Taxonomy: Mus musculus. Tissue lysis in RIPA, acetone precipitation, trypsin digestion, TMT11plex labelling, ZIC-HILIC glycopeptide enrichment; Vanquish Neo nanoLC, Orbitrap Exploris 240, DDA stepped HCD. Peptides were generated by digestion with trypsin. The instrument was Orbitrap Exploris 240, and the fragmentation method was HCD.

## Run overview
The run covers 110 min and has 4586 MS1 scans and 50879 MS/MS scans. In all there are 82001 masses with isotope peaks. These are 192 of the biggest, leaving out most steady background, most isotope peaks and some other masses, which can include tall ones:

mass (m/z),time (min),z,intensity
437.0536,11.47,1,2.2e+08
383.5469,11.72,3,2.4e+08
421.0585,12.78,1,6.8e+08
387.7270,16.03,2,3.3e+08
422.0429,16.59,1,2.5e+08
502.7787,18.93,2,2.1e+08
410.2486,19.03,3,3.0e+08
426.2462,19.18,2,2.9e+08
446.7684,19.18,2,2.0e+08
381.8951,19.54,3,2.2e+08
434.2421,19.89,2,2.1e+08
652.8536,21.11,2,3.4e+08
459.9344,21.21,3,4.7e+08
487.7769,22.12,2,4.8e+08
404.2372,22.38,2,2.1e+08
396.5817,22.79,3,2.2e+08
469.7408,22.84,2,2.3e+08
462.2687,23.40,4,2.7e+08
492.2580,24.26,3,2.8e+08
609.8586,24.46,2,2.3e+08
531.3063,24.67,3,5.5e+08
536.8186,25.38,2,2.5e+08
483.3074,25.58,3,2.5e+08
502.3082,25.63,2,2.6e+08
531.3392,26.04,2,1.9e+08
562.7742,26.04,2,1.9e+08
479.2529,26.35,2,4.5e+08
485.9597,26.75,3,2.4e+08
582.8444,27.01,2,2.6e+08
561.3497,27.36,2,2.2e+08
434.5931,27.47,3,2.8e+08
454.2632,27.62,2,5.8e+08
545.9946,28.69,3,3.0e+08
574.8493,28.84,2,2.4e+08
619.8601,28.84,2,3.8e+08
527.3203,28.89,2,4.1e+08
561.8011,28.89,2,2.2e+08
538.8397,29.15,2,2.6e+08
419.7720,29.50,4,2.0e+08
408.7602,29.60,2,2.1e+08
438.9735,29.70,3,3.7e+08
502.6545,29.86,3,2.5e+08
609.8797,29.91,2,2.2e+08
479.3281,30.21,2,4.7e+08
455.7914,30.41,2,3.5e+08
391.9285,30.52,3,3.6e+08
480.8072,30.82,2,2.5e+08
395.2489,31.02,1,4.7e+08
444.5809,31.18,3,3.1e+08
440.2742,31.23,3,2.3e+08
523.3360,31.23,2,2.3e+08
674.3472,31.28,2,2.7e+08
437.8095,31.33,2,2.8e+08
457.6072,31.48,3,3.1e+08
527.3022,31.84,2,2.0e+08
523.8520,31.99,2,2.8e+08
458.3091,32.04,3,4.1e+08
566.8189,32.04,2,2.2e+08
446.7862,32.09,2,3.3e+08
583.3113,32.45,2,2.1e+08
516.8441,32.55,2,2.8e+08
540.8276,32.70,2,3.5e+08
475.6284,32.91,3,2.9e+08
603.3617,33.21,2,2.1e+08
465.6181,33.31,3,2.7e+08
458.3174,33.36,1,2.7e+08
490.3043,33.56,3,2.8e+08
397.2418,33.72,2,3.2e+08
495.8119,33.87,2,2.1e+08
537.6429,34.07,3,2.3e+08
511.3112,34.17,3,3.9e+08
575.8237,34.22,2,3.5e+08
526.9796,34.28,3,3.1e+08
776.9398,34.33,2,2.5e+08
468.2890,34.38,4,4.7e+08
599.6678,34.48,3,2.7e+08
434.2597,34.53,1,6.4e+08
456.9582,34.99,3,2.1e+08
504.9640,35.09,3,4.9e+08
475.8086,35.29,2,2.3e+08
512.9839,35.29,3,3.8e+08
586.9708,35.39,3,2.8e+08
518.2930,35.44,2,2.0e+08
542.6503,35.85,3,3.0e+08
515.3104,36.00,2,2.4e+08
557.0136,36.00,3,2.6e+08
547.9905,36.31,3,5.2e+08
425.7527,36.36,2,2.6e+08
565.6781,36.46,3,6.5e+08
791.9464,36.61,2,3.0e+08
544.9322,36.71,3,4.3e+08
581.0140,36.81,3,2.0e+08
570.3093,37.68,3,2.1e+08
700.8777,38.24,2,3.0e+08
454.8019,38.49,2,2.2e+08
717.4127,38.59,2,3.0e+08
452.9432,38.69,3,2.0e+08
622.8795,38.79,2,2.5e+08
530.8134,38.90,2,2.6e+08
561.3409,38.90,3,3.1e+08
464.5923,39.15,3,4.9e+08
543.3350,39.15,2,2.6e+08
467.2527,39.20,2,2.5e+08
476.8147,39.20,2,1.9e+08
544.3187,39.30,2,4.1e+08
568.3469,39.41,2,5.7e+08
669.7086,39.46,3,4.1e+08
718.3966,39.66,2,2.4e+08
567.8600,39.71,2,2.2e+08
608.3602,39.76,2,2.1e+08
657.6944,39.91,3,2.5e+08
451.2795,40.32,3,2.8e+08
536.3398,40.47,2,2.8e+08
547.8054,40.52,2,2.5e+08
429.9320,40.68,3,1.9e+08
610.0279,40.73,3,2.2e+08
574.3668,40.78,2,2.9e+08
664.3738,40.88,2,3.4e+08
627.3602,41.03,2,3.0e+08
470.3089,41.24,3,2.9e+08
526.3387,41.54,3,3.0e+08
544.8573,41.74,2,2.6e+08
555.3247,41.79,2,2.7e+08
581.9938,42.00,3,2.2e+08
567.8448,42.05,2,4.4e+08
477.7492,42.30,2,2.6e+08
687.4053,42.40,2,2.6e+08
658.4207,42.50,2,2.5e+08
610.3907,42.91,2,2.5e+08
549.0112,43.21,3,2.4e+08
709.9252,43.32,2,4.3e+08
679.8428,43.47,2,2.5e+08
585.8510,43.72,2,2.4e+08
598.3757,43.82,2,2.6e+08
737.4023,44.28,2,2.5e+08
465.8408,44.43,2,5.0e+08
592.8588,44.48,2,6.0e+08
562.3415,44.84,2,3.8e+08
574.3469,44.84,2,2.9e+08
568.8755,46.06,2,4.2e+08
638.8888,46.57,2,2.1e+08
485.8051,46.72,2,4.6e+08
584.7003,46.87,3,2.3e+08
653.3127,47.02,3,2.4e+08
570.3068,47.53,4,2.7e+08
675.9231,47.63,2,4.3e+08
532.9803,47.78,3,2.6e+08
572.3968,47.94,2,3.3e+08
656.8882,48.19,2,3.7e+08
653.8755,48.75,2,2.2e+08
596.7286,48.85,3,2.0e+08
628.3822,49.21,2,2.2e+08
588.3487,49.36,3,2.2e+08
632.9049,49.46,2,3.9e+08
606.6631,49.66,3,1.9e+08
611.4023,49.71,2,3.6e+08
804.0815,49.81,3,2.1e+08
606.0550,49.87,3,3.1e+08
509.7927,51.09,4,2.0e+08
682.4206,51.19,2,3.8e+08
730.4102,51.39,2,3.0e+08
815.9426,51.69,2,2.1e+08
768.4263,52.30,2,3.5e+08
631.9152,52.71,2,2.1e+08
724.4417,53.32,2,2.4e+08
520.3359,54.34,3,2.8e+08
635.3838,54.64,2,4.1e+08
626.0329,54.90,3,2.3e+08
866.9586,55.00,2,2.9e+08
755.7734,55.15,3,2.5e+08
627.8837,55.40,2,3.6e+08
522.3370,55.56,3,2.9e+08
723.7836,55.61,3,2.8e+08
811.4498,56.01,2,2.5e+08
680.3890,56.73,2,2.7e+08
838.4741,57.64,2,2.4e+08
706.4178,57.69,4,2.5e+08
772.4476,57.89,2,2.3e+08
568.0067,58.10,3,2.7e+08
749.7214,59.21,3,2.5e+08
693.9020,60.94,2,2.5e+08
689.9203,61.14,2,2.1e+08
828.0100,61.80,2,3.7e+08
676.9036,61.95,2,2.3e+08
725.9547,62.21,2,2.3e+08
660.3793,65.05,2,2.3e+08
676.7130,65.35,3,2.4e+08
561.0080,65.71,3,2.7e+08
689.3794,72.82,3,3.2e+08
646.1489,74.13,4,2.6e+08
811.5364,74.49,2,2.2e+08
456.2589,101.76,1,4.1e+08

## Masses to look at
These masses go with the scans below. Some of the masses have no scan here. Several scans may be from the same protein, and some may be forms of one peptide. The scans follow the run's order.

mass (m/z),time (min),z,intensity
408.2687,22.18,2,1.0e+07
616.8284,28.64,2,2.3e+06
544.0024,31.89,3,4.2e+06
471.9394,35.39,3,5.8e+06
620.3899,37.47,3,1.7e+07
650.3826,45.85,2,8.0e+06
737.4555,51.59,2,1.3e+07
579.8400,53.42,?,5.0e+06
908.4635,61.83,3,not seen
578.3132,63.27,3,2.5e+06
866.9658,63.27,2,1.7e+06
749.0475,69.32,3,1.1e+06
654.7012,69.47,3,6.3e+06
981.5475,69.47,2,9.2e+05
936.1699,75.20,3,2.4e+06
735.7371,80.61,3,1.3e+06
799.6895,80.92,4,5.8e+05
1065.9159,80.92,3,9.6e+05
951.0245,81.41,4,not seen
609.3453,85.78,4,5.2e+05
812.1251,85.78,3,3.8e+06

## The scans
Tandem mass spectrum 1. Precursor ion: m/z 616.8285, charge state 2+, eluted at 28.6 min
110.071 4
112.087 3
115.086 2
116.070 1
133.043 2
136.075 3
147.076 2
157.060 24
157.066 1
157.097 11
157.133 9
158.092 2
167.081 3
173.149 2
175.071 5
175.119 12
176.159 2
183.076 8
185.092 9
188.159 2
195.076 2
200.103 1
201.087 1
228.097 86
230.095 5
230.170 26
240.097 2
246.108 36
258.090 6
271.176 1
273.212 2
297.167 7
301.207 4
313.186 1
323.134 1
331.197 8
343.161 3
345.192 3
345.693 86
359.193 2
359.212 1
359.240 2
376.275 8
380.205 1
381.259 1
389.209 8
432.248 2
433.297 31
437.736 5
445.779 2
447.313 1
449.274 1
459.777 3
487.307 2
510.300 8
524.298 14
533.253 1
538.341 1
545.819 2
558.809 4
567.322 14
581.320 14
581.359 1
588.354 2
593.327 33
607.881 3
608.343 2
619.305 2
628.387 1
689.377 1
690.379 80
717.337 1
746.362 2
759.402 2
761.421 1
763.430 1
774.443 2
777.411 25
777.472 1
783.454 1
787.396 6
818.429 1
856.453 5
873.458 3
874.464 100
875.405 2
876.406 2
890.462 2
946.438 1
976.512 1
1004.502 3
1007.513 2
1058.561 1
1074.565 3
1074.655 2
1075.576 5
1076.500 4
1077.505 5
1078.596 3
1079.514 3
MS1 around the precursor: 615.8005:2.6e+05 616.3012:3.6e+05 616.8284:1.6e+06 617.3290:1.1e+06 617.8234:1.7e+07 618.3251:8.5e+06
Peak labels: 376.275 [y1] | 433.297 [y2] | 593.327 [y3] | 690.379 [y4] | 777.411 [y5] | 389.209 [y5++] | 874.464 [y6] | 437.736 [y6++] | 175.071 [b2] | 246.108 [b3] | 359.193 [b4] | 759.402 [y5-H2O] | 380.205 [y5-H2O++] | 856.453 [y6-H2O] | 157.060 [b2-H2O] | 228.097 [b3-H2O] | 147.076 [a2] | 331.197 [a4] | 157.097 [int. PS-CO] | 167.081 [int. PS-H2O] | 185.092 [int. PS] | 230.095 [int. PC[Carbamidomethyl]-CO] | 258.090 [int. PC[Carbamidomethyl]] | 133.043 [imm(C(cam))] | 230.170 [cleaved tag]
Sequences that fit:
  SSAIPSPC[Carbamidomethyl]GK[TMT6plex] (prob. 99%)
Source protein: Very long-chain specific acyl-CoA dehydrogenase, mitochondrial (Acadvl, P50544)

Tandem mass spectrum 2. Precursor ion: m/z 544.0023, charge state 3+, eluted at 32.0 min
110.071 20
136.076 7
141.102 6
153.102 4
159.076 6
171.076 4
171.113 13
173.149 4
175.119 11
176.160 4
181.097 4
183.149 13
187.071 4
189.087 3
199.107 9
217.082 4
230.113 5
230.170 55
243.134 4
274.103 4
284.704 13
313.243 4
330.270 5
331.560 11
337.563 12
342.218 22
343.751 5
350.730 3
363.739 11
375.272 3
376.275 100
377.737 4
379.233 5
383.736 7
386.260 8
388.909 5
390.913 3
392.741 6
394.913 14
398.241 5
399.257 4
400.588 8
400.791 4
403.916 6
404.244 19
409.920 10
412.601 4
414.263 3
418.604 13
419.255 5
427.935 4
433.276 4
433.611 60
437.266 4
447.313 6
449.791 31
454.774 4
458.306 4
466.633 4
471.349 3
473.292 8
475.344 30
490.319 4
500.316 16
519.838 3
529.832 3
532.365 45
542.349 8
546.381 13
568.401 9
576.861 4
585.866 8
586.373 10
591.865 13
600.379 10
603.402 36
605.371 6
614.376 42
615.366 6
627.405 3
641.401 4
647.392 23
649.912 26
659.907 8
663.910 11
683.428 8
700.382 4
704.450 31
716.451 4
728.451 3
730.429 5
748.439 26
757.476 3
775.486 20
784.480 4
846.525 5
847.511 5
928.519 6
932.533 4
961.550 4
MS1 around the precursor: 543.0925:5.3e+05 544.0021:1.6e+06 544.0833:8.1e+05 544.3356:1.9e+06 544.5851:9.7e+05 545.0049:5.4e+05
Peak labels: 376.275 [y1] | 475.344 [y2] | 546.381 [y3] | 603.402 [y4] | 704.450 [y5] | 775.486 [y6] | 846.525 [y7] | 961.550 [y8] | 659.907 [y9++] | 716.451 [y10++] | 199.107 [b2] | 784.480 [b5] | 392.741 [b5++] | 586.373 [y4-NH3] | 757.476 [y6-H2O] | 181.097 [b2-H2O] | 383.736 [b5-H2O++] | 419.255 [b6-H2O++] | 454.774 [b7-H2O++] | 171.113 [a2] | 230.113 [int. ATG] | 568.401 [int. PIK[TMT6plex]] | 615.366 [int. K[TMT6plex]DAA] | 683.428 [int. PIK[TMT6plex]D] | 230.170 [cleaved tag]
Sequences that fit:
  TPIK[TMT6plex]DAATGAVK[TMT6plex] (prob. 99%)
Source protein: Very long-chain specific acyl-CoA dehydrogenase, mitochondrial (Acadvl, P50544)

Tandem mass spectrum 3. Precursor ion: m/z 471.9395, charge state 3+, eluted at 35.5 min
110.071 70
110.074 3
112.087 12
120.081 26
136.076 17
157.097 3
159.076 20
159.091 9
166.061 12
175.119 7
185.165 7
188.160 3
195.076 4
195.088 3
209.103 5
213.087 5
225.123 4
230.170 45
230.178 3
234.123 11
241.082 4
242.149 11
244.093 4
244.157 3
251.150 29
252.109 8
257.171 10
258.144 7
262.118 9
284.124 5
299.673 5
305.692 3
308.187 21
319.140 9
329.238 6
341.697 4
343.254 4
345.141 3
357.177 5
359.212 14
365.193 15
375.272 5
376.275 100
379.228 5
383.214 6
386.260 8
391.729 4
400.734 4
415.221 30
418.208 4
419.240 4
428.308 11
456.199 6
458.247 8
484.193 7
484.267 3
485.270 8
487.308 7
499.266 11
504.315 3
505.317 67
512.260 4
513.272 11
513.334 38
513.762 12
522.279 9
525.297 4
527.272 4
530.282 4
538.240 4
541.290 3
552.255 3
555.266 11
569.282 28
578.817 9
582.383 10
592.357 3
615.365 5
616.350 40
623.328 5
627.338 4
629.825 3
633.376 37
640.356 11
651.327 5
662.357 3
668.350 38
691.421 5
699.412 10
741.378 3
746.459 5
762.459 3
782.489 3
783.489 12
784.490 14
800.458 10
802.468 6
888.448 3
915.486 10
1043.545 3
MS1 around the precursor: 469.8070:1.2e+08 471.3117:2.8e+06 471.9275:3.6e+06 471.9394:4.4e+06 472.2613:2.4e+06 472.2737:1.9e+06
Peak labels: 376.275 [y1] | 505.317 [y2] | 633.376 [y3] | 746.459 [y4] | 251.150 [b2] | 365.193 [b3] | 512.260 [b4] | 569.282 [b5] | 668.350 [b6] | 487.308 [y2-H2O] | 244.157 [y2-H2O++] | 615.365 [y3-H2O] | 616.350 [y3-NH3] | 308.187 [y3-H2O++] | 552.255 [b5-NH3] | 651.327 [b6-NH3] | 484.267 [a4] | 541.290 [a5] | 640.356 [a6] | 157.097 [int. GV] | 234.123 [int. NF-CO] | 242.149 [int. IQ] | 252.109 [int. HN] | 262.118 [int. NF] | 319.140 [int. NFG] | 418.208 [int. NFGV] | 456.199 [int. HNFG] | 110.071 [imm(H)] | 120.081 [imm(F)] | 230.170 [cleaved tag]
Sequences that fit:
  IHNFGVIQEK[TMT6plex] (prob. 99%)
Source protein: Very long-chain specific acyl-CoA dehydrogenase, mitochondrial (Acadvl, P50544)

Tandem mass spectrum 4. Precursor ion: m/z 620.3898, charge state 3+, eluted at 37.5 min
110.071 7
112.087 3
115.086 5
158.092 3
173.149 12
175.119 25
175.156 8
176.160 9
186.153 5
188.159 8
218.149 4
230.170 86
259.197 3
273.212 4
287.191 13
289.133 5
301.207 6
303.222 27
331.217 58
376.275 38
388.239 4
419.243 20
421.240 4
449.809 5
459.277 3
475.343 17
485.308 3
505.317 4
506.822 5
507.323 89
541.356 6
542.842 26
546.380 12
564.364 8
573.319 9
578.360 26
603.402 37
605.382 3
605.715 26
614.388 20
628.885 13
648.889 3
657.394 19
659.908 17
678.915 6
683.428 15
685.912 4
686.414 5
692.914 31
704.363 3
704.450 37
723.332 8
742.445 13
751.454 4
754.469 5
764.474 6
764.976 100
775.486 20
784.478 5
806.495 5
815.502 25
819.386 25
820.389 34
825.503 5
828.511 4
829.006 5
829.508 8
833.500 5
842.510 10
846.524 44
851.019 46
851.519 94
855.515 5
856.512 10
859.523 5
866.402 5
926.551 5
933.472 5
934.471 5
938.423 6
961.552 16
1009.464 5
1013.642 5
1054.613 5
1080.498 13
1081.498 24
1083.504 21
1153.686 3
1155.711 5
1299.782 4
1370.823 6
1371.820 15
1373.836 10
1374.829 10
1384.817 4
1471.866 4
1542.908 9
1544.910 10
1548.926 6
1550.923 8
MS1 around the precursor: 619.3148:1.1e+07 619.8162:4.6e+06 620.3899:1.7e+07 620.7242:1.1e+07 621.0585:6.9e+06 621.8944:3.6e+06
Relative to scan 2, this peptide measures about 229.16 Da heavier. Shared peaks include that scan's y2, y3, y4, y5, y6, y7, y8 and y9++. Moved by the same mass, divided by the ion's charge: that scan's b5 to 1013.642, b5++ to 507.323.
Peak labels: 376.275 [y1] | 475.343 [y2] | 546.380 [y3] | 603.402 [y4] | 704.450 [y5] | 775.486 [y6] | 846.524 [y7] | 961.552 [y8] | 659.908 [y9++] | 764.976 [y11++] | 331.217 [b1] | 541.356 [b3] | 449.809 [b4++] | 1013.642 [b5] | 507.323 [b5++] | 542.842 [b6++] | 1155.711 [b7] | 578.360 [b7++] | 628.885 [b8++] | 657.394 [b9++] | 1384.817 [b10] | 692.914 [b10++] | 742.445 [b11++] | 828.511 [y7-H2O] | 303.222 [a1] | 614.388 [prec-H2O+++] | 683.428 [int. PIK[TMT6plex]D] | 754.469 [int. PIK[TMT6plex]DA] | 825.503 [int. PIK[TMT6plex]DAA] | 230.170 [cleaved tag]
Sequences that fit:
  [TMT6plex]-TPIK[TMT6plex]DAATGAVK[TMT6plex] (prob. 99%)
Source protein: Very long-chain specific acyl-CoA dehydrogenase, mitochondrial (Acadvl, P50544)
Likely interfering peptide: [TMT6plex]-ASANMDLMR, 2+, precursor 619.31. Ions: 175.119 [y1] | 388.239 [b2] | 419.243 [y3] | 459.277 [b3] | 573.319 [b4] | 704.363 [b5] | 819.386 [b6]

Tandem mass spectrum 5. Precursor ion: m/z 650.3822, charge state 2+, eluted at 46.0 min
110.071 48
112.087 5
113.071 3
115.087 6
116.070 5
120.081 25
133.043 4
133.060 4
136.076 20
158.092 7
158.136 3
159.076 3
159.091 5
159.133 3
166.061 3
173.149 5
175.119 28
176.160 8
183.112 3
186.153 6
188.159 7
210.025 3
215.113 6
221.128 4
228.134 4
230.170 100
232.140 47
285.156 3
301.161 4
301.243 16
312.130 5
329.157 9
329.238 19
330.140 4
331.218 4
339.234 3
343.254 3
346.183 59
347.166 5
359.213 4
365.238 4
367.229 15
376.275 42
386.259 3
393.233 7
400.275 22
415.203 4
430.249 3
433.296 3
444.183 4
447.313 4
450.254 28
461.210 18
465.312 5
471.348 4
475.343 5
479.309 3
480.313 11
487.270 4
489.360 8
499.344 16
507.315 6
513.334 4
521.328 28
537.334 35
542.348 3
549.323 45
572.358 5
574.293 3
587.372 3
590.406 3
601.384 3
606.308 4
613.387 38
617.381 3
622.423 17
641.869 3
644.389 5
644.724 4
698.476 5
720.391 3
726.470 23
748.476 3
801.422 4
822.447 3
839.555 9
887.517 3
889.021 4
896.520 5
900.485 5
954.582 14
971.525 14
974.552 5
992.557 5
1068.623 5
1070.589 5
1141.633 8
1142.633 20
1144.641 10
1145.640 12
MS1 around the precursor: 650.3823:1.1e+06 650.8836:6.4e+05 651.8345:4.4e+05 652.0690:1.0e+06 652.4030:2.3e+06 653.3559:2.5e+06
Peak labels: 175.119 [y1] | 232.140 [y2] | 346.183 [y3] | 461.210 [y4] | 574.293 [y5] | 801.422 [y7] | 900.485 [y8] | 971.525 [y9] | 329.238 [b1] | 400.275 [b2] | 499.344 [b3] | 613.387 [b4] | 726.470 [b5] | 839.555 [b6] | 954.582 [b7] | 1068.623 [b8] | 158.092 [y1-NH3] | 215.113 [y2-NH3] | 329.157 [y3-NH3] | 444.183 [y4-NH3] | 301.243 [a1] | 471.348 [a3] | 698.476 [a5] | 641.869 [prec-NH3++] | 285.156 [int. AVN] | 112.087 [imm(R-NH3)] | 230.170 [cleaved tag]
Sequences that fit:
  [TMT6plex]-VAVNILN[Deamidated]NGR (prob. 55%)
  [TMT6plex]-VAVNILNN[Deamidated]GR (prob. 40%)
The doubt is over which residue is modified.
Source protein: Very long-chain specific acyl-CoA dehydrogenase, mitochondrial (Acadvl, P50544)

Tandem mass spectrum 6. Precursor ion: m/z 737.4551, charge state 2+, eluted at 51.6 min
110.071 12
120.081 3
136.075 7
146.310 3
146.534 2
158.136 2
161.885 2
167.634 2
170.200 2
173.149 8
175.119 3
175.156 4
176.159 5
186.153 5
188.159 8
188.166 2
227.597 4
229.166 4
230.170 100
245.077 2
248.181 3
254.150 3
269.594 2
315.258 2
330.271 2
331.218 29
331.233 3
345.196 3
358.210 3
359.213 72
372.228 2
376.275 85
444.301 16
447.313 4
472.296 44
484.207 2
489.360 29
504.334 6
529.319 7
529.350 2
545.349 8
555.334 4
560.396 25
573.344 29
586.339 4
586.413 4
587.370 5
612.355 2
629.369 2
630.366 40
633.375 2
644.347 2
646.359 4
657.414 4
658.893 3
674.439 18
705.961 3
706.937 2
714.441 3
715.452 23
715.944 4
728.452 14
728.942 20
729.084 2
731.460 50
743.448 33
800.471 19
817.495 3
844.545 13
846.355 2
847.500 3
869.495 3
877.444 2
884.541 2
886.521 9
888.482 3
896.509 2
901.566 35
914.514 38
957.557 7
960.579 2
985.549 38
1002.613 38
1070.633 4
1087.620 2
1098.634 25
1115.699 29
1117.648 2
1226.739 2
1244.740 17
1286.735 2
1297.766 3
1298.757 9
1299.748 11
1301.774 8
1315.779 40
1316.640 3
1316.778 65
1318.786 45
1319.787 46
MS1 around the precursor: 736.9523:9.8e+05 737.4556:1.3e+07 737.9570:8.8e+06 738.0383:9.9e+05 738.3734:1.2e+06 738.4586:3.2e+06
Peak labels: 376.275 [y1] | 489.360 [y2] | 560.396 [y3] | 674.439 [y4] | 731.460 [y5] | 844.545 [y6] | 901.566 [y7] | 1002.613 [y8] | 1115.699 [y9] | 359.213 [b1] | 472.296 [b2] | 573.344 [b3] | 630.366 [b4] | 743.448 [b5] | 800.471 [b6] | 914.514 [b7] | 985.549 [b8] | 1098.634 [b9] | 657.414 [y4-NH3] | 884.541 [y7-NH3] | 555.334 [b3-H2O] | 612.355 [b4-H2O] | 896.509 [b7-H2O] | 331.218 [a1] | 444.301 [a2] | 545.349 [a3] | 715.452 [a5] | 886.521 [a7] | 957.557 [a8] | 1070.633 [a9] | 728.452 [prec-H2O++] | 728.942 [prec-NH3++] | 230.170 [cleaved tag]
Sequences that fit:
  [TMT6plex]-ELTGLGNALK[TMT6plex] (prob. 99%)
Source protein: Very long-chain specific acyl-CoA dehydrogenase, mitochondrial (Acadvl, P50544)

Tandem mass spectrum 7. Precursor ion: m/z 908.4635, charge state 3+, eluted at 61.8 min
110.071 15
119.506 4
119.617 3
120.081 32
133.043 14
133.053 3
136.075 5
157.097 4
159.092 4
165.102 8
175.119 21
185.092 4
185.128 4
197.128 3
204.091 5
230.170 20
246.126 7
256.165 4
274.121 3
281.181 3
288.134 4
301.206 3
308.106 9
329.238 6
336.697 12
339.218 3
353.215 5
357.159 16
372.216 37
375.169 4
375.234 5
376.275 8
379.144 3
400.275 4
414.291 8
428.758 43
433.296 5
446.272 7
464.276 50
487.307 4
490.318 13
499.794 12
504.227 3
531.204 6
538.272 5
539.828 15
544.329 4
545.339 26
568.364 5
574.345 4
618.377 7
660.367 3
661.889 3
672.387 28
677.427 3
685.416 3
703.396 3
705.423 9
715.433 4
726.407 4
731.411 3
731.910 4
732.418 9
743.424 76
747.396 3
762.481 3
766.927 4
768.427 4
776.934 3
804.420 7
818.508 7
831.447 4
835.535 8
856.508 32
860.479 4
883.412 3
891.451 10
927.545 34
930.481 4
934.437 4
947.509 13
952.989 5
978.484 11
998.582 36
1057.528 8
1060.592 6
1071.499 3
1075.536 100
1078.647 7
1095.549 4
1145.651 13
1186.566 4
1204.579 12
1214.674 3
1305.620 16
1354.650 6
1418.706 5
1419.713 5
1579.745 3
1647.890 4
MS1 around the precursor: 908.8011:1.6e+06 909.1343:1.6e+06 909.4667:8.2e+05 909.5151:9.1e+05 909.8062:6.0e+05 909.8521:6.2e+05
Peak labels: 175.119 [y1] | 375.234 [y3] | 446.272 [y4] | 545.339 [y5] | 660.367 [y6] | 747.396 [y7] | 804.420 [y8] | 891.451 [y9] | 978.484 [y10] | 1075.536 [y11] | 538.272 [y11++] | 1204.579 [y12] | 1305.620 [y13] | 1418.706 [y14] | 934.437 [y18++] | 329.238 [b1] | 400.275 [b2] | 487.307 [b3] | 544.329 [b4] | 672.387 [b5] | 743.424 [b6] | 856.508 [b7] | 927.545 [b8] | 998.582 [b9] | 1145.651 [b10] | 1057.528 [y11-H2O] | 1186.566 [y12-H2O] | 715.433 [a6] | 157.097 [int. PS-CO] | 185.092 [int. PS] | 185.128 [int. AL] | 246.126 [int. C[Carbamidomethyl]L-CO] | 256.165 [int. ALA] | 274.121 [int. C[Carbamidomethyl]L] | 308.106 [int. FC[Carbamidomethyl]] | 357.159 [int. C[Carbamidomethyl]LT-H2O] | 375.169 [int. C[Carbamidomethyl]LT] | 379.144 [int. AFC[Carbamidomethyl]] | 531.204 [int. PSSGSD] | 120.081 [imm(F)] | 133.043 [imm(C(cam))] | 230.170 [cleaved tag] | 1419.713 [y14 isotope]
Sequences that fit:
  [TMT6plex]-VASGQALAAFC[Carbamidomethyl]LTEPSSGSDVASIR (prob. 99%)
Source protein: Very long-chain specific acyl-CoA dehydrogenase, mitochondrial (Acadvl, P50544)

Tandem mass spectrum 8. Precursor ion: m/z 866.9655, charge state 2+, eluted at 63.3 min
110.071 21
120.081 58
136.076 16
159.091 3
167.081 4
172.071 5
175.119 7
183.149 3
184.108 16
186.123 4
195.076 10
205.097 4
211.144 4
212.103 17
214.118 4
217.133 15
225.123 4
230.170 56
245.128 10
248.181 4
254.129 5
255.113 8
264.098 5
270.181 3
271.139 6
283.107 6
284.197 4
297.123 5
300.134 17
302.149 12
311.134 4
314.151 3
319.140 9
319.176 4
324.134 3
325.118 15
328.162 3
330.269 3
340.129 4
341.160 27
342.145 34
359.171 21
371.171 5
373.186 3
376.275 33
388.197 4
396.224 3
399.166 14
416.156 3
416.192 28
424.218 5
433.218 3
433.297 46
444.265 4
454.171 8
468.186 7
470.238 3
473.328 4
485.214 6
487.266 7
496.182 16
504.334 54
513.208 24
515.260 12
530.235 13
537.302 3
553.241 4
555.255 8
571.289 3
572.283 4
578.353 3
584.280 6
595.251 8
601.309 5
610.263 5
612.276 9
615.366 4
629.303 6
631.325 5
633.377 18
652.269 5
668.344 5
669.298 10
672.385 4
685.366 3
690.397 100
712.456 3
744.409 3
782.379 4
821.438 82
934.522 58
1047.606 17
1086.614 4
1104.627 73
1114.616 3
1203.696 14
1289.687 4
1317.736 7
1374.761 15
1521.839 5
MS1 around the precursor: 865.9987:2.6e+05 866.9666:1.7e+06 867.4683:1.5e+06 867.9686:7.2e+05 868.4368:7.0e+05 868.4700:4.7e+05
Peak labels: 376.275 [y1] | 433.297 [y2] | 504.334 [y3] | 633.377 [y4] | 690.397 [y5] | 821.438 [y6] | 934.522 [y7] | 1047.606 [y8] | 1104.627 [y9] | 1203.696 [y10] | 1317.736 [y11] | 1374.761 [y12] | 1521.839 [y13] | 212.103 [b2] | 359.171 [b3] | 416.192 [b4] | 530.235 [b5] | 629.303 [b6] | 615.366 [y4-H2O] | 672.385 [y5-H2O] | 1086.614 [y9-H2O] | 195.076 [b2-NH3] | 341.160 [b3-H2O] | 342.145 [b3-NH3] | 399.166 [b4-NH3] | 513.208 [b5-NH3] | 612.276 [b6-NH3] | 669.298 [b7-NH3] | 782.379 [b8-NH3] | 184.108 [a2] | 388.197 [a4] | 601.309 [a6] | 172.071 [int. GN] | 186.123 [int. NV-CO] | 205.097 [int. FG] | 214.118 [int. NV] | 217.133 [int. PF-CO] | 245.128 [int. PF] | 270.181 [int. VGL] | 271.139 [int. GNV] | 284.197 [int. GLL] | 302.149 [int. PFG] | 319.140 [int. FGN] | 328.162 [int. GNVG] | 515.260 [int. PFGNV] | 572.283 [int. PFGNVG] | 120.081 [imm(F)] | 230.170 [cleaved tag]
Sequences that fit:
  NPFGNVGLLMGEAGK[TMT6plex] (prob. 99%)
Source protein: Very long-chain specific acyl-CoA dehydrogenase, mitochondrial (Acadvl, P50544)

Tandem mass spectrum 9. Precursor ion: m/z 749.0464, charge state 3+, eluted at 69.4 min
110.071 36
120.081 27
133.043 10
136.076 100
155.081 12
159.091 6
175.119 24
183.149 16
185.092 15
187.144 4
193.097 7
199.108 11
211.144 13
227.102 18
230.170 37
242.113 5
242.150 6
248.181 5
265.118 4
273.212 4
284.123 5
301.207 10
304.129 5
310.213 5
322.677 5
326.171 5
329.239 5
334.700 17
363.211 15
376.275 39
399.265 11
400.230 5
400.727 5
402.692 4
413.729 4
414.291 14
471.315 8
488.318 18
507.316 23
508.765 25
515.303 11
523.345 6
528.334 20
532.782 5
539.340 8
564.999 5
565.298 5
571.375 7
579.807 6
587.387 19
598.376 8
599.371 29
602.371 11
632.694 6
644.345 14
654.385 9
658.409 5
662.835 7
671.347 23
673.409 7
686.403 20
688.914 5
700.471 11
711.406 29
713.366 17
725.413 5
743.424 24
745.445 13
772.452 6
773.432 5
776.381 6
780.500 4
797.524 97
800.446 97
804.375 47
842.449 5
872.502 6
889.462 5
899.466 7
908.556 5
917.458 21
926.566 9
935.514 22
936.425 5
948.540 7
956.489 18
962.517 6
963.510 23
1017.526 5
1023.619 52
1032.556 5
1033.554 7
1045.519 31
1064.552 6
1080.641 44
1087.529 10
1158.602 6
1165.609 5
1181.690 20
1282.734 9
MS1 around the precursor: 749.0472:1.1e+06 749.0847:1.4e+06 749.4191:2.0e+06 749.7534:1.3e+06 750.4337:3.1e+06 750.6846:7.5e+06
Peak labels: 376.275 [y1] | 507.316 [y2] | 654.385 [y3] | 711.406 [y4] | 842.449 [y5] | 899.466 [y6] | 956.489 [y7] | 1087.529 [y8] | 329.239 [b1] | 515.303 [b3] | 644.345 [b4] | 804.375 [b5] | 917.458 [b6] | 1045.519 [b7] | 1158.602 [b8] | 776.381 [a5] | 889.462 [a6] | 1017.526 [a7] | 120.081 [imm(F)] | 133.043 [imm(C(cam))] | 230.170 [cleaved tag]
Sequences that fit:
  [TMT6plex]-VADEC[Carbamidomethyl]IQIMGGMGFMK[TMT6plex] (prob. 99%)
Source protein: Very long-chain specific acyl-CoA dehydrogenase, mitochondrial (Acadvl, P50544)
Likely interfering peptide: [TMT6plex]-ALGGASGGYTTGPEPLVSLLR, 3+, precursor 749.08. Ions: 175.119 [y1] | 414.291 [b2] | 471.315 [b3] | 488.318 [y4] | 528.334 [b4] | 587.387 [y5] | 599.371 [b5] | 686.403 [b6] | 700.471 [y6] | 743.424 [b7] | 797.524 [y7] | 800.446 [b8] | 926.566 [y8] | 963.510 [b9] | 1023.619 [y9] | 1064.552 [b10] | 1080.641 [y10] | 1165.609 [b11] | 1181.690 [y11] | 1282.734 [y12]

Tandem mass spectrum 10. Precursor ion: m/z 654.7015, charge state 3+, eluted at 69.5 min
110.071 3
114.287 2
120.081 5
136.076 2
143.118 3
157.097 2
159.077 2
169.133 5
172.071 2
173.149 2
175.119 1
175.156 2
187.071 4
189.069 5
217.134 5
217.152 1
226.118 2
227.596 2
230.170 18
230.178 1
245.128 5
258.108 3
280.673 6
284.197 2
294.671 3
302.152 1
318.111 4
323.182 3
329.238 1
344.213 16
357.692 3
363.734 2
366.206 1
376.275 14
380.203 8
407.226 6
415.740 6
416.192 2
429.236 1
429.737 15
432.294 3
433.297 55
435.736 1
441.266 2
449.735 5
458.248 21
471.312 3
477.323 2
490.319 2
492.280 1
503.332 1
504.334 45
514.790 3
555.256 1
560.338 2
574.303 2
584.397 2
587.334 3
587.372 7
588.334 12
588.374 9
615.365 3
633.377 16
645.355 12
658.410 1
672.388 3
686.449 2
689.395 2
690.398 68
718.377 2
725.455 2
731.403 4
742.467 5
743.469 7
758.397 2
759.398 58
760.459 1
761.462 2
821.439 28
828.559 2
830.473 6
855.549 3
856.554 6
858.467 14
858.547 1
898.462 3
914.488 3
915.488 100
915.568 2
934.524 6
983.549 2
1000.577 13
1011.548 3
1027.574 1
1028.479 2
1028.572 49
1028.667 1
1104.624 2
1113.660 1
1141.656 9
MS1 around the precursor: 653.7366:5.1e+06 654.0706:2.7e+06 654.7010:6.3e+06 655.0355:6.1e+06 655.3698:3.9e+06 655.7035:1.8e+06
Against scan 8, this peptide measures about 229.17 Da heavier. Recurring here: that scan's y1, y2, y3, y4, y5, y6, y7 and y9. Moved by the same mass: that scan's b2 to 441.266, b3 to 588.334, b4 to 645.355, b5 to 759.398, b6 to 858.467.
Peak labels: 376.275 [y1] | 433.297 [y2] | 217.152 [y2++] | 504.334 [y3] | 633.377 [y4] | 690.398 [y5] | 821.439 [y6] | 934.524 [y7] | 1104.624 [y9] | 344.213 [b1] | 441.266 [b2] | 588.334 [b3] | 645.355 [b4] | 759.398 [b5] | 858.467 [b6] | 915.488 [b7] | 1028.572 [b8] | 1141.656 [b9] | 615.365 [y4-H2O] | 672.388 [y5-H2O] | 898.462 [b7-NH3] | 1011.548 [b8-NH3] | 560.338 [a3] | 731.403 [a5] | 830.473 [a6] | 1000.577 [a8] | 1113.660 [a9] | 157.097 [int. VG] | 159.077 [int. GE-CO] | 172.071 [int. GN] | 187.071 [int. GE] | 189.069 [int. MG] | 217.134 [int. PF-CO] | 245.128 [int. PF] | 258.108 [int. GEA] | 284.197 [int. GLL] | 302.152 [int. PFG] | 318.111 [int. MGE] | 416.192 [int. PFGN] | 120.081 [imm(F)] | 230.170 [cleaved tag]
Sequences that fit:
  [TMT6plex]-NPFGNVGLLMGEAGK[TMT6plex] (prob. 99%)
Source protein: Very long-chain specific acyl-CoA dehydrogenase, mitochondrial (Acadvl, P50544)

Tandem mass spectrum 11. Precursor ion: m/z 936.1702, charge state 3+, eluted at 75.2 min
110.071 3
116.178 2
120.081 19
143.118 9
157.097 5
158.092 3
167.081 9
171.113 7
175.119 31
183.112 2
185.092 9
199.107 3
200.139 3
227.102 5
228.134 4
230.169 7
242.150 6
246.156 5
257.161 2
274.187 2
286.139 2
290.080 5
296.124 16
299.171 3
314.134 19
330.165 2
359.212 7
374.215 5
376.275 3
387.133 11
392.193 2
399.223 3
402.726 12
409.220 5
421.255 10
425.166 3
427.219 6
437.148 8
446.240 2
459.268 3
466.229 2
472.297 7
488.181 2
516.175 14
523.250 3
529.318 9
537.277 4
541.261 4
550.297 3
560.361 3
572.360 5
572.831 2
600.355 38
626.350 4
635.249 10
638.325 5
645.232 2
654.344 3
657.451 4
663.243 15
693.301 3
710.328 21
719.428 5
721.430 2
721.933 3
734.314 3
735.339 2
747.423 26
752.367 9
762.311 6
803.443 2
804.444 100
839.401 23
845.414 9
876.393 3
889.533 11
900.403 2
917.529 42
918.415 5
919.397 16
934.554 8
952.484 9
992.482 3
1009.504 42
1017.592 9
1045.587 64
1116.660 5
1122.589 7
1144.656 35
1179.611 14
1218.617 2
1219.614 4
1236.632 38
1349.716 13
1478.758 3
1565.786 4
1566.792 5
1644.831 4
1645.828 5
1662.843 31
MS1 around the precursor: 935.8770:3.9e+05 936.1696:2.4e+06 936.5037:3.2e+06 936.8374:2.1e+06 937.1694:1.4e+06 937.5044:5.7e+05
Peak labels: 175.119 [y1] | 246.156 [y2] | 409.220 [y3] | 537.277 [y4] | 638.325 [y5] | 752.367 [y6] | 839.401 [y7] | 952.484 [y8] | 1009.504 [y9] | 1122.589 [y10] | 1179.611 [y11] | 1236.632 [y12] | 1349.716 [y13] | 1478.758 [y14] | 1565.786 [y15] | 1662.843 [y16] | 359.212 [b1] | 472.297 [b2] | 529.318 [b3] | 600.355 [b4] | 747.423 [b5] | 804.444 [b6] | 917.529 [b7] | 1045.587 [b8] | 1144.656 [b9] | 158.092 [y1-NH3] | 392.193 [y3-NH3] | 735.339 [y6-NH3] | 992.482 [y9-NH3] | 1218.617 [y12-H2O] | 1219.614 [y12-NH3] | 1644.831 [y16-H2O] | 1645.828 [y16-NH3] | 572.360 [a4] | 719.428 [a5] | 889.533 [a7] | 1017.592 [a8] | 1116.660 [a9] | 143.118 [int. LG-CO] | 157.097 [int. PS-CO] | 167.081 [int. PS-H2O] | 171.113 [int. LG] | 185.092 [int. PS] | 200.139 [int. QV-CO] | 228.134 [int. QV] | 242.150 [int. LQ] | 296.124 [int. PSE-H2O] | 299.171 [int. GLQ] | 314.134 [int. PSE] | 330.165 [int. SEL] | 427.219 [int. PSEL] | 446.240 [int. FGLQ] | 541.261 [int. PSELGG] | 120.081 [imm(F)] | 230.169 [cleaved tag] | 1566.792 [y15 isotope]
Sequences that fit:
  [TMT6plex]-ELGAFGLQVPSELGGLGLSNTQYAR (prob. 99%)
Source protein: Very long-chain specific acyl-CoA dehydrogenase, mitochondrial (Acadvl, P50544)

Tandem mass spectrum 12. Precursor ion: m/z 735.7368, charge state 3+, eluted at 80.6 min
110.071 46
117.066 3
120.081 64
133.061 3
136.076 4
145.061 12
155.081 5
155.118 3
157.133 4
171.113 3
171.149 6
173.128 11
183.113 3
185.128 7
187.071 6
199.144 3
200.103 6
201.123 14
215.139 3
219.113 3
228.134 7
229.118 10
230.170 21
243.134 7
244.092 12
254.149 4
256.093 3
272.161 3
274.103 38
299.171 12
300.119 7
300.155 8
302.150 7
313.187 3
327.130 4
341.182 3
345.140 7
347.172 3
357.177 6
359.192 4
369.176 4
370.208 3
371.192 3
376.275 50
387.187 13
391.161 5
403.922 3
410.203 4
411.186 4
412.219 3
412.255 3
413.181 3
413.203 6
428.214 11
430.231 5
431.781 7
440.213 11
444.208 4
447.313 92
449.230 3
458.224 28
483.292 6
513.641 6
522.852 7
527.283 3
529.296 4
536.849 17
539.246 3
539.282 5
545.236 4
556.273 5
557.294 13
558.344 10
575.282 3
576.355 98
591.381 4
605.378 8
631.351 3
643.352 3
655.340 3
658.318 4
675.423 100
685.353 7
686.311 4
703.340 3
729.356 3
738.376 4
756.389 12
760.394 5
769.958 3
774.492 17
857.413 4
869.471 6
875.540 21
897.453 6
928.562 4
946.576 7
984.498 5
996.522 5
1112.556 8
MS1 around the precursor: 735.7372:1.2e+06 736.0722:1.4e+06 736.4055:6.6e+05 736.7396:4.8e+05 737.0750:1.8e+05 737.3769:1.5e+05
Peak labels: 376.275 [y1] | 447.313 [y2] | 576.355 [y3] | 675.423 [y4] | 774.492 [y5] | 875.540 [y6] | 946.576 [y7] | 145.061 [b2] | 274.103 [b3] | 387.187 [b4] | 458.224 [b5] | 557.294 [b6] | 685.353 [b7] | 756.389 [b8] | 869.471 [b9] | 984.498 [b10] | 1112.556 [b11] | 558.344 [y3-H2O] | 928.562 [y7-H2O] | 256.093 [b3-H2O] | 369.176 [b4-H2O] | 440.213 [b5-H2O] | 539.282 [b6-H2O] | 738.376 [b8-H2O] | 117.066 [a2] | 359.192 [a4] | 430.231 [a5] | 529.296 [a6] | 157.133 [int. LA-CO] | 171.113 [int. AV] | 171.149 [int. VV-CO] | 173.128 [int. TV-CO] | 183.113 [int. TV-H2O] | 185.128 [int. LA] | 187.071 [int. GE] | 199.144 [int. VV] | 200.103 [int. QA] | 201.123 [int. TV] | 215.139 [int. EL-CO] | 219.113 [int. FA] | 228.134 [int. VQ] | 229.118 [int. LD] | 243.134 [int. EL] | 244.092 [int. DQ] | 254.149 [int. ATV-H2O] | 272.161 [int. ATV] | 299.171 [int. AVQ] | 300.155 [int. GEL] | 313.187 [int. QAL] | 347.172 [int. QFA] | 357.177 [int. LDQ] | 370.208 [int. AVQA] | 371.192 [int. GELA] | 391.161 [int. DQF] | 412.255 [int. LAVQ] | 428.214 [int. QALD] | 120.081 [imm(F)] | 230.170 [cleaved tag]
Sequences that fit:
  SGELAVQALDQFATVVEAK[TMT6plex] (prob. 99%)
Source protein: Very long-chain specific acyl-CoA dehydrogenase, mitochondrial (Acadvl, P50544)

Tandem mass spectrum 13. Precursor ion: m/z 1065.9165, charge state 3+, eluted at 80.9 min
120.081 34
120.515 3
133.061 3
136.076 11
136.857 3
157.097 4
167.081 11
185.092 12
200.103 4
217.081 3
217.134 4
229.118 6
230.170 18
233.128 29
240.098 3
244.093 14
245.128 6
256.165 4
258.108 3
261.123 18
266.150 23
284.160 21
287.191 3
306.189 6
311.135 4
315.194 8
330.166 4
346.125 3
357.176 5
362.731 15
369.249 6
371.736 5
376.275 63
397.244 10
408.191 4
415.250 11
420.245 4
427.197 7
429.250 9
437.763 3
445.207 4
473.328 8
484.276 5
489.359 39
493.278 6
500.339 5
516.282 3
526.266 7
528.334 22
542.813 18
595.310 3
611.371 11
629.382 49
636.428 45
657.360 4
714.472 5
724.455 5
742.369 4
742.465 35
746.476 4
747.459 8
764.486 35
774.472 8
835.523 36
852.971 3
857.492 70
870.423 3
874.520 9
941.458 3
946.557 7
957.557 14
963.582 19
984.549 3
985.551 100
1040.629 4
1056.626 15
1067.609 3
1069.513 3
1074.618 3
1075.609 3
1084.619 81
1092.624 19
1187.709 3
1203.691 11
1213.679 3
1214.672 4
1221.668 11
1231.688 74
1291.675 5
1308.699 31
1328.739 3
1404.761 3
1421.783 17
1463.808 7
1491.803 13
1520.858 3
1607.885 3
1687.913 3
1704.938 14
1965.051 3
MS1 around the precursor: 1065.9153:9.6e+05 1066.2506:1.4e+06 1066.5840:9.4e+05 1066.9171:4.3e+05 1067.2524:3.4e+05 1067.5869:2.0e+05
Peak labels: 376.275 [y1] | 489.359 [y2] | 636.428 [y3] | 764.486 [y4] | 835.523 [y5] | 963.582 [y6] | 1092.624 [y7] | 1221.668 [y8] | 1308.699 [y9] | 1421.783 [y10] | 1520.858 [y11] | 1607.885 [y12] | 1704.938 [y13] | 852.971 [y13++] | 1965.051 [y15] | 287.191 [b1] | 415.250 [b2] | 528.334 [b3] | 629.382 [b4] | 742.465 [b5] | 857.492 [b6] | 985.551 [b7] | 1084.619 [b8] | 1231.688 [b9] | 1328.739 [b10] | 1491.803 [b11] | 746.476 [y4-H2O] | 747.459 [y4-NH3] | 946.557 [y6-NH3] | 1074.618 [y7-H2O] | 1291.675 [y9-NH3] | 1404.761 [y10-NH3] | 1687.913 [y13-NH3] | 611.371 [b4-H2O] | 724.455 [b5-H2O] | 1213.679 [b9-H2O] | 500.339 [a3] | 714.472 [a5] | 957.557 [a7] | 1056.626 [a8] | 1203.691 [a9] | 1463.808 [a11] | 157.097 [int. PS-CO] | 167.081 [int. PS-H2O] | 185.092 [int. PS] | 200.103 [int. QA] | 217.081 [int. SE] | 217.134 [int. FP-CO] | 229.118 [int. ID] | 233.128 [int. PY-CO] | 240.098 [int. EQ-H2O] | 244.093 [int. DQ] | 245.128 [int. FP] | 258.108 [int. EQ] | 261.123 [int. PY] | 266.150 [int. PSV-H2O] | 284.160 [int. PSV] | 330.166 [int. TID] | 346.125 [int. SEE] | 357.176 [int. IDQ] | 397.244 [int. PSVL] | 408.191 [int. FPY] | 445.207 [int. PYPS] | 484.276 [int. PSVLS] | 657.360 [int. PYPSVL] | 120.081 [imm(F)] | 136.076 [imm(Y)] | 230.170 [cleaved tag] | 1214.672 [b9-H2O isotope]
Sequences that fit:
  [TMT6plex]-GQLTIDQVFPYPSVLSEEQAQFLK[TMT6plex] (prob. 99%)
Source protein: Very long-chain specific acyl-CoA dehydrogenase, mitochondrial (Acadvl, P50544)

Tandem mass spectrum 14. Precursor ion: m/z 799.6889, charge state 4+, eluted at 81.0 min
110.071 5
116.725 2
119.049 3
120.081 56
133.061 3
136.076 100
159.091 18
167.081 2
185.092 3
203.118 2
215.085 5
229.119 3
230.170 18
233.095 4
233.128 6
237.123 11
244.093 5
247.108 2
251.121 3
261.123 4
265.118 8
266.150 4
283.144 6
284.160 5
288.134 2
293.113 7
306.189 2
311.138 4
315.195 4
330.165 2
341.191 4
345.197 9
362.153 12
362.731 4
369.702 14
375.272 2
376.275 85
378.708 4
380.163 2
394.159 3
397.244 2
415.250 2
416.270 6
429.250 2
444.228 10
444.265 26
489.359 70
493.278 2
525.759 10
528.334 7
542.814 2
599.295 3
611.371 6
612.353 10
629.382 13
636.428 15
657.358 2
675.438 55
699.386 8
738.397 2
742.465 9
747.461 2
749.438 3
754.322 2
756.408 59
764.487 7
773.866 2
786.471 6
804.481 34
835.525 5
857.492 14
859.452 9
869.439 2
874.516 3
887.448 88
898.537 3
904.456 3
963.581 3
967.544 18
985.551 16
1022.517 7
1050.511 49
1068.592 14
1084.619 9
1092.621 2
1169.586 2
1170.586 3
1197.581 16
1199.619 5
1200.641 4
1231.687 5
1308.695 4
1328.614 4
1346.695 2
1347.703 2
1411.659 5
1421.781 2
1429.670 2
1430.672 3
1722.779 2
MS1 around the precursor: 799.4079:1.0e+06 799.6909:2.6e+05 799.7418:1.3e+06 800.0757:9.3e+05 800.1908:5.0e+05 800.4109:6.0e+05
The same neutral mass as scan 13, at another charge and at about the same time. Shared peaks include that scan's y2, y3, y4, y5, y6, y7, y9 and y10.
Peak labels: 376.275 [y1] | 489.359 [y2] | 636.428 [y3] | 764.487 [y4] | 835.525 [y5] | 963.581 [y6] | 1092.621 [y7] | 1308.695 [y9] | 1421.781 [y10] | 415.250 [b2] | 528.334 [b3] | 629.382 [b4] | 742.465 [b5] | 857.492 [b6] | 985.551 [b7] | 1084.619 [b8] | 1231.687 [b9] | 747.461 [y4-NH3] | 397.244 [b2-H2O] | 611.371 [b4-H2O] | 612.353 [b4-NH3] | 967.544 [b7-H2O] | 167.081 [int. PS-H2O] | 185.092 [int. PS] | 229.119 [int. ID] | 233.128 [int. PY-CO] | 244.093 [int. DQ] | 261.123 [int. PY] | 266.150 [int. PSV-H2O] | 284.160 [int. PSV] | 330.165 [int. TID] | 657.358 [int. PYPSVL] | 120.081 [imm(F)] | 136.076 [imm(Y)] | 230.170 [cleaved tag]
Sequences that fit:
  [TMT6plex]-GQLTIDQVFPYPSVLSEEQAQFLK[TMT6plex] (prob. 99%)
Source protein: Very long-chain specific acyl-CoA dehydrogenase, mitochondrial (Acadvl, P50544)

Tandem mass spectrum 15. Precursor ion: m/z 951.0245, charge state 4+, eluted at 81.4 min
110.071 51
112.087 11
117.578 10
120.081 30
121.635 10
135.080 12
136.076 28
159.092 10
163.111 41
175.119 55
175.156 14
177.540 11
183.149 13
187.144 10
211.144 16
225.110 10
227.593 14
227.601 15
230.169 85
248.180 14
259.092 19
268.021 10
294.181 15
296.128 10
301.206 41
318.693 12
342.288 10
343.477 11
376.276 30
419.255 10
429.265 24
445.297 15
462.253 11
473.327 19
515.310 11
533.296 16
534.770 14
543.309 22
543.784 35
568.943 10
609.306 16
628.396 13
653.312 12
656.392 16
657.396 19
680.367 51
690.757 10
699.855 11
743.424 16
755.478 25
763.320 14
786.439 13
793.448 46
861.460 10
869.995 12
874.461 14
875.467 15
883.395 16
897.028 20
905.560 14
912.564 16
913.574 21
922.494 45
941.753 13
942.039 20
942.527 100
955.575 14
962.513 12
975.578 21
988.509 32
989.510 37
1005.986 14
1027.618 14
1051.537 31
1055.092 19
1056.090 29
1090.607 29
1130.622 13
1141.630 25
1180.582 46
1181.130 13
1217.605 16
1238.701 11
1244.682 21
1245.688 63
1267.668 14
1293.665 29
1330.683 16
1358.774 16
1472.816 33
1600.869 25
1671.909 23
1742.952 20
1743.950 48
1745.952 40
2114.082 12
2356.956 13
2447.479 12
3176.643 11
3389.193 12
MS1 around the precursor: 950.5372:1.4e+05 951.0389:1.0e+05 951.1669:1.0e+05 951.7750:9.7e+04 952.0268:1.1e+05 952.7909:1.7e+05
Peak labels: -
Sequences that fit: no peptide assigned

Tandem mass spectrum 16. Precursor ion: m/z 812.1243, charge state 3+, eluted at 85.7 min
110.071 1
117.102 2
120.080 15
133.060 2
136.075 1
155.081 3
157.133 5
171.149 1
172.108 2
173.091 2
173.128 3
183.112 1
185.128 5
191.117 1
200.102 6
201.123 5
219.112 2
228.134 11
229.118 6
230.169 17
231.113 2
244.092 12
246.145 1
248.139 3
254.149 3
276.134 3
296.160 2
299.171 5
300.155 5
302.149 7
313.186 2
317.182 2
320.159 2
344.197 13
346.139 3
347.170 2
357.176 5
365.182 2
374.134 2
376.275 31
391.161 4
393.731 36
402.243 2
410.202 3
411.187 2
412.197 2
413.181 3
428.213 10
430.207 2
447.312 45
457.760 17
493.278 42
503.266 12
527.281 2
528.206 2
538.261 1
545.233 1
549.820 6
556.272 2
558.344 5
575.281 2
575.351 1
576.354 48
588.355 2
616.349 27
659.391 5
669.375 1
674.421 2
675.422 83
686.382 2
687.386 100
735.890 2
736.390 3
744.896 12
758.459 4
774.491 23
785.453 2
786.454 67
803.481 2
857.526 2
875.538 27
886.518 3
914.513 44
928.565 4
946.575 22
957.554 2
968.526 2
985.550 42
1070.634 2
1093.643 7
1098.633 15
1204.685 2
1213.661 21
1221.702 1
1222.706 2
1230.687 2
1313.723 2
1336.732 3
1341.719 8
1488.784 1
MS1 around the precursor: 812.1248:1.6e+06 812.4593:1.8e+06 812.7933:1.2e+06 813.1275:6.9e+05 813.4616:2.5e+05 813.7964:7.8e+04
Relative to scan 12, the neutral mass is about 229.16 Da heavier. Recurring here: that scan's y1, y2, y3, y4, y5, y6 and y7. Moved by the same mass: that scan's b3 to 503.266, b4 to 616.349, b5 to 687.386, b6 to 786.454, b7 to 914.513.
Peak labels: 376.275 [y1] | 447.312 [y2] | 576.354 [y3] | 675.422 [y4] | 774.491 [y5] | 875.538 [y6] | 946.575 [y7] | 1093.643 [y8] | 1221.702 [y9] | 1336.732 [y10] | 503.266 [b3] | 616.349 [b4] | 687.386 [b5] | 786.454 [b6] | 914.513 [b7] | 985.550 [b8] | 1098.633 [b9] | 1213.661 [b10] | 1341.719 [b11] | 1488.784 [b12] | 558.344 [y3-H2O] | 857.526 [y6-H2O] | 928.565 [y7-H2O] | 1204.685 [y9-NH3] | 957.554 [y16-H2O++] | 669.375 [b5-H2O] | 968.526 [b8-NH3] | 588.355 [a4] | 659.391 [a5] | 758.459 [a6] | 886.518 [a7] | 1070.634 [a9] | 1313.723 [a11] | 155.081 [int. AT-H2O] | 157.133 [int. LA-CO] | 172.108 [int. QA-CO] | 173.091 [int. AT] | 173.128 [int. TV-CO] | 183.112 [int. TV-H2O] | 185.128 [int. LA] | 191.117 [int. FA-CO] | 200.102 [int. QA] | 201.123 [int. TV] | 219.112 [int. FA] | 228.134 [int. VQ] | 229.118 [int. LD] | 244.092 [int. DQ] | 248.139 [int. QF-CO] | 276.134 [int. QF] | 299.171 [int. AVQ] | 300.155 [int. GEL] | 302.149 [int. FAT-H2O] | 313.186 [int. QAL] | 320.159 [int. FAT] | 347.170 [int. QFA] | 357.176 [int. LDQ] | 391.161 [int. DQF] | 428.213 [int. QALD] | 120.080 [imm(F)] | 230.169 [cleaved tag] | 1222.706 [y9 isotope]
Sequences that fit:
  [TMT6plex]-SGELAVQALDQFATVVEAK[TMT6plex] (prob. 99%)
Source protein: Very long-chain specific acyl-CoA dehydrogenase, mitochondrial (Acadvl, P50544)

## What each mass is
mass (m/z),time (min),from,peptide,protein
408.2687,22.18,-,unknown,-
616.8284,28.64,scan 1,SSAIPSPC[Carbamidomethyl]GK[TMT6plex],Acadvl
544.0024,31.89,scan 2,TPIK[TMT6plex]DAATGAVK[TMT6plex],Acadvl
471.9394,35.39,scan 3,IHNFGVIQEK[TMT6plex],Acadvl
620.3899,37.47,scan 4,[TMT6plex]-TPIK[TMT6plex]DAATGAVK[TMT6plex],Acadvl
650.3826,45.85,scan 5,[TMT6plex]-VAVNILN[Deamidated]NGR (site uncertain),Acadvl
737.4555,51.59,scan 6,[TMT6plex]-ELTGLGNALK[TMT6plex],Acadvl
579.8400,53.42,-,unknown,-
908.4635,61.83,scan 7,[TMT6plex]-VASGQALAAFC[Carbamidomethyl]LTEPSSGSDVASIR,Acadvl
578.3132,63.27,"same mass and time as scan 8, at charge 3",NPFGNVGLLMGEAGK[TMT6plex],Acadvl
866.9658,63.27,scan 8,NPFGNVGLLMGEAGK[TMT6plex],Acadvl
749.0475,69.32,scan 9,[TMT6plex]-VADEC[Carbamidomethyl]IQIMGGMGFMK[TMT6plex],Acadvl
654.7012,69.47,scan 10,[TMT6plex]-NPFGNVGLLMGEAGK[TMT6plex],Acadvl
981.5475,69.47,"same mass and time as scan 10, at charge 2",[TMT6plex]-NPFGNVGLLMGEAGK[TMT6plex],Acadvl
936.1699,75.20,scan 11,[TMT6plex]-ELGAFGLQVPSELGGLGLSNTQYAR,Acadvl
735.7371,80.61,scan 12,SGELAVQALDQFATVVEAK[TMT6plex],Acadvl
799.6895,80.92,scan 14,[TMT6plex]-GQLTIDQVFPYPSVLSEEQAQFLK[TMT6plex],Acadvl
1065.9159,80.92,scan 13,[TMT6plex]-GQLTIDQVFPYPSVLSEEQAQFLK[TMT6plex],Acadvl
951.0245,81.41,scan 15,unknown,-
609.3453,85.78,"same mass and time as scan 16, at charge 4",[TMT6plex]-SGELAVQALDQFATVVEAK[TMT6plex],Acadvl
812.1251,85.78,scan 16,[TMT6plex]-SGELAVQALDQFATVVEAK[TMT6plex],Acadvl

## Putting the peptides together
- Scans 1, 2, 3, 4, 5, 6, 7, 8, 9, 10, 11, 12, 13, 14 and 16: 11 peptides of Very long-chain specific acyl-CoA dehydrogenase, mitochondrial (Acadvl, P50544). These scans cover residues 81-104, 139-163, 206-240, 266-277, 333-342, 374-383, 430-445, 484-508 and 533-551 of its 656 residues.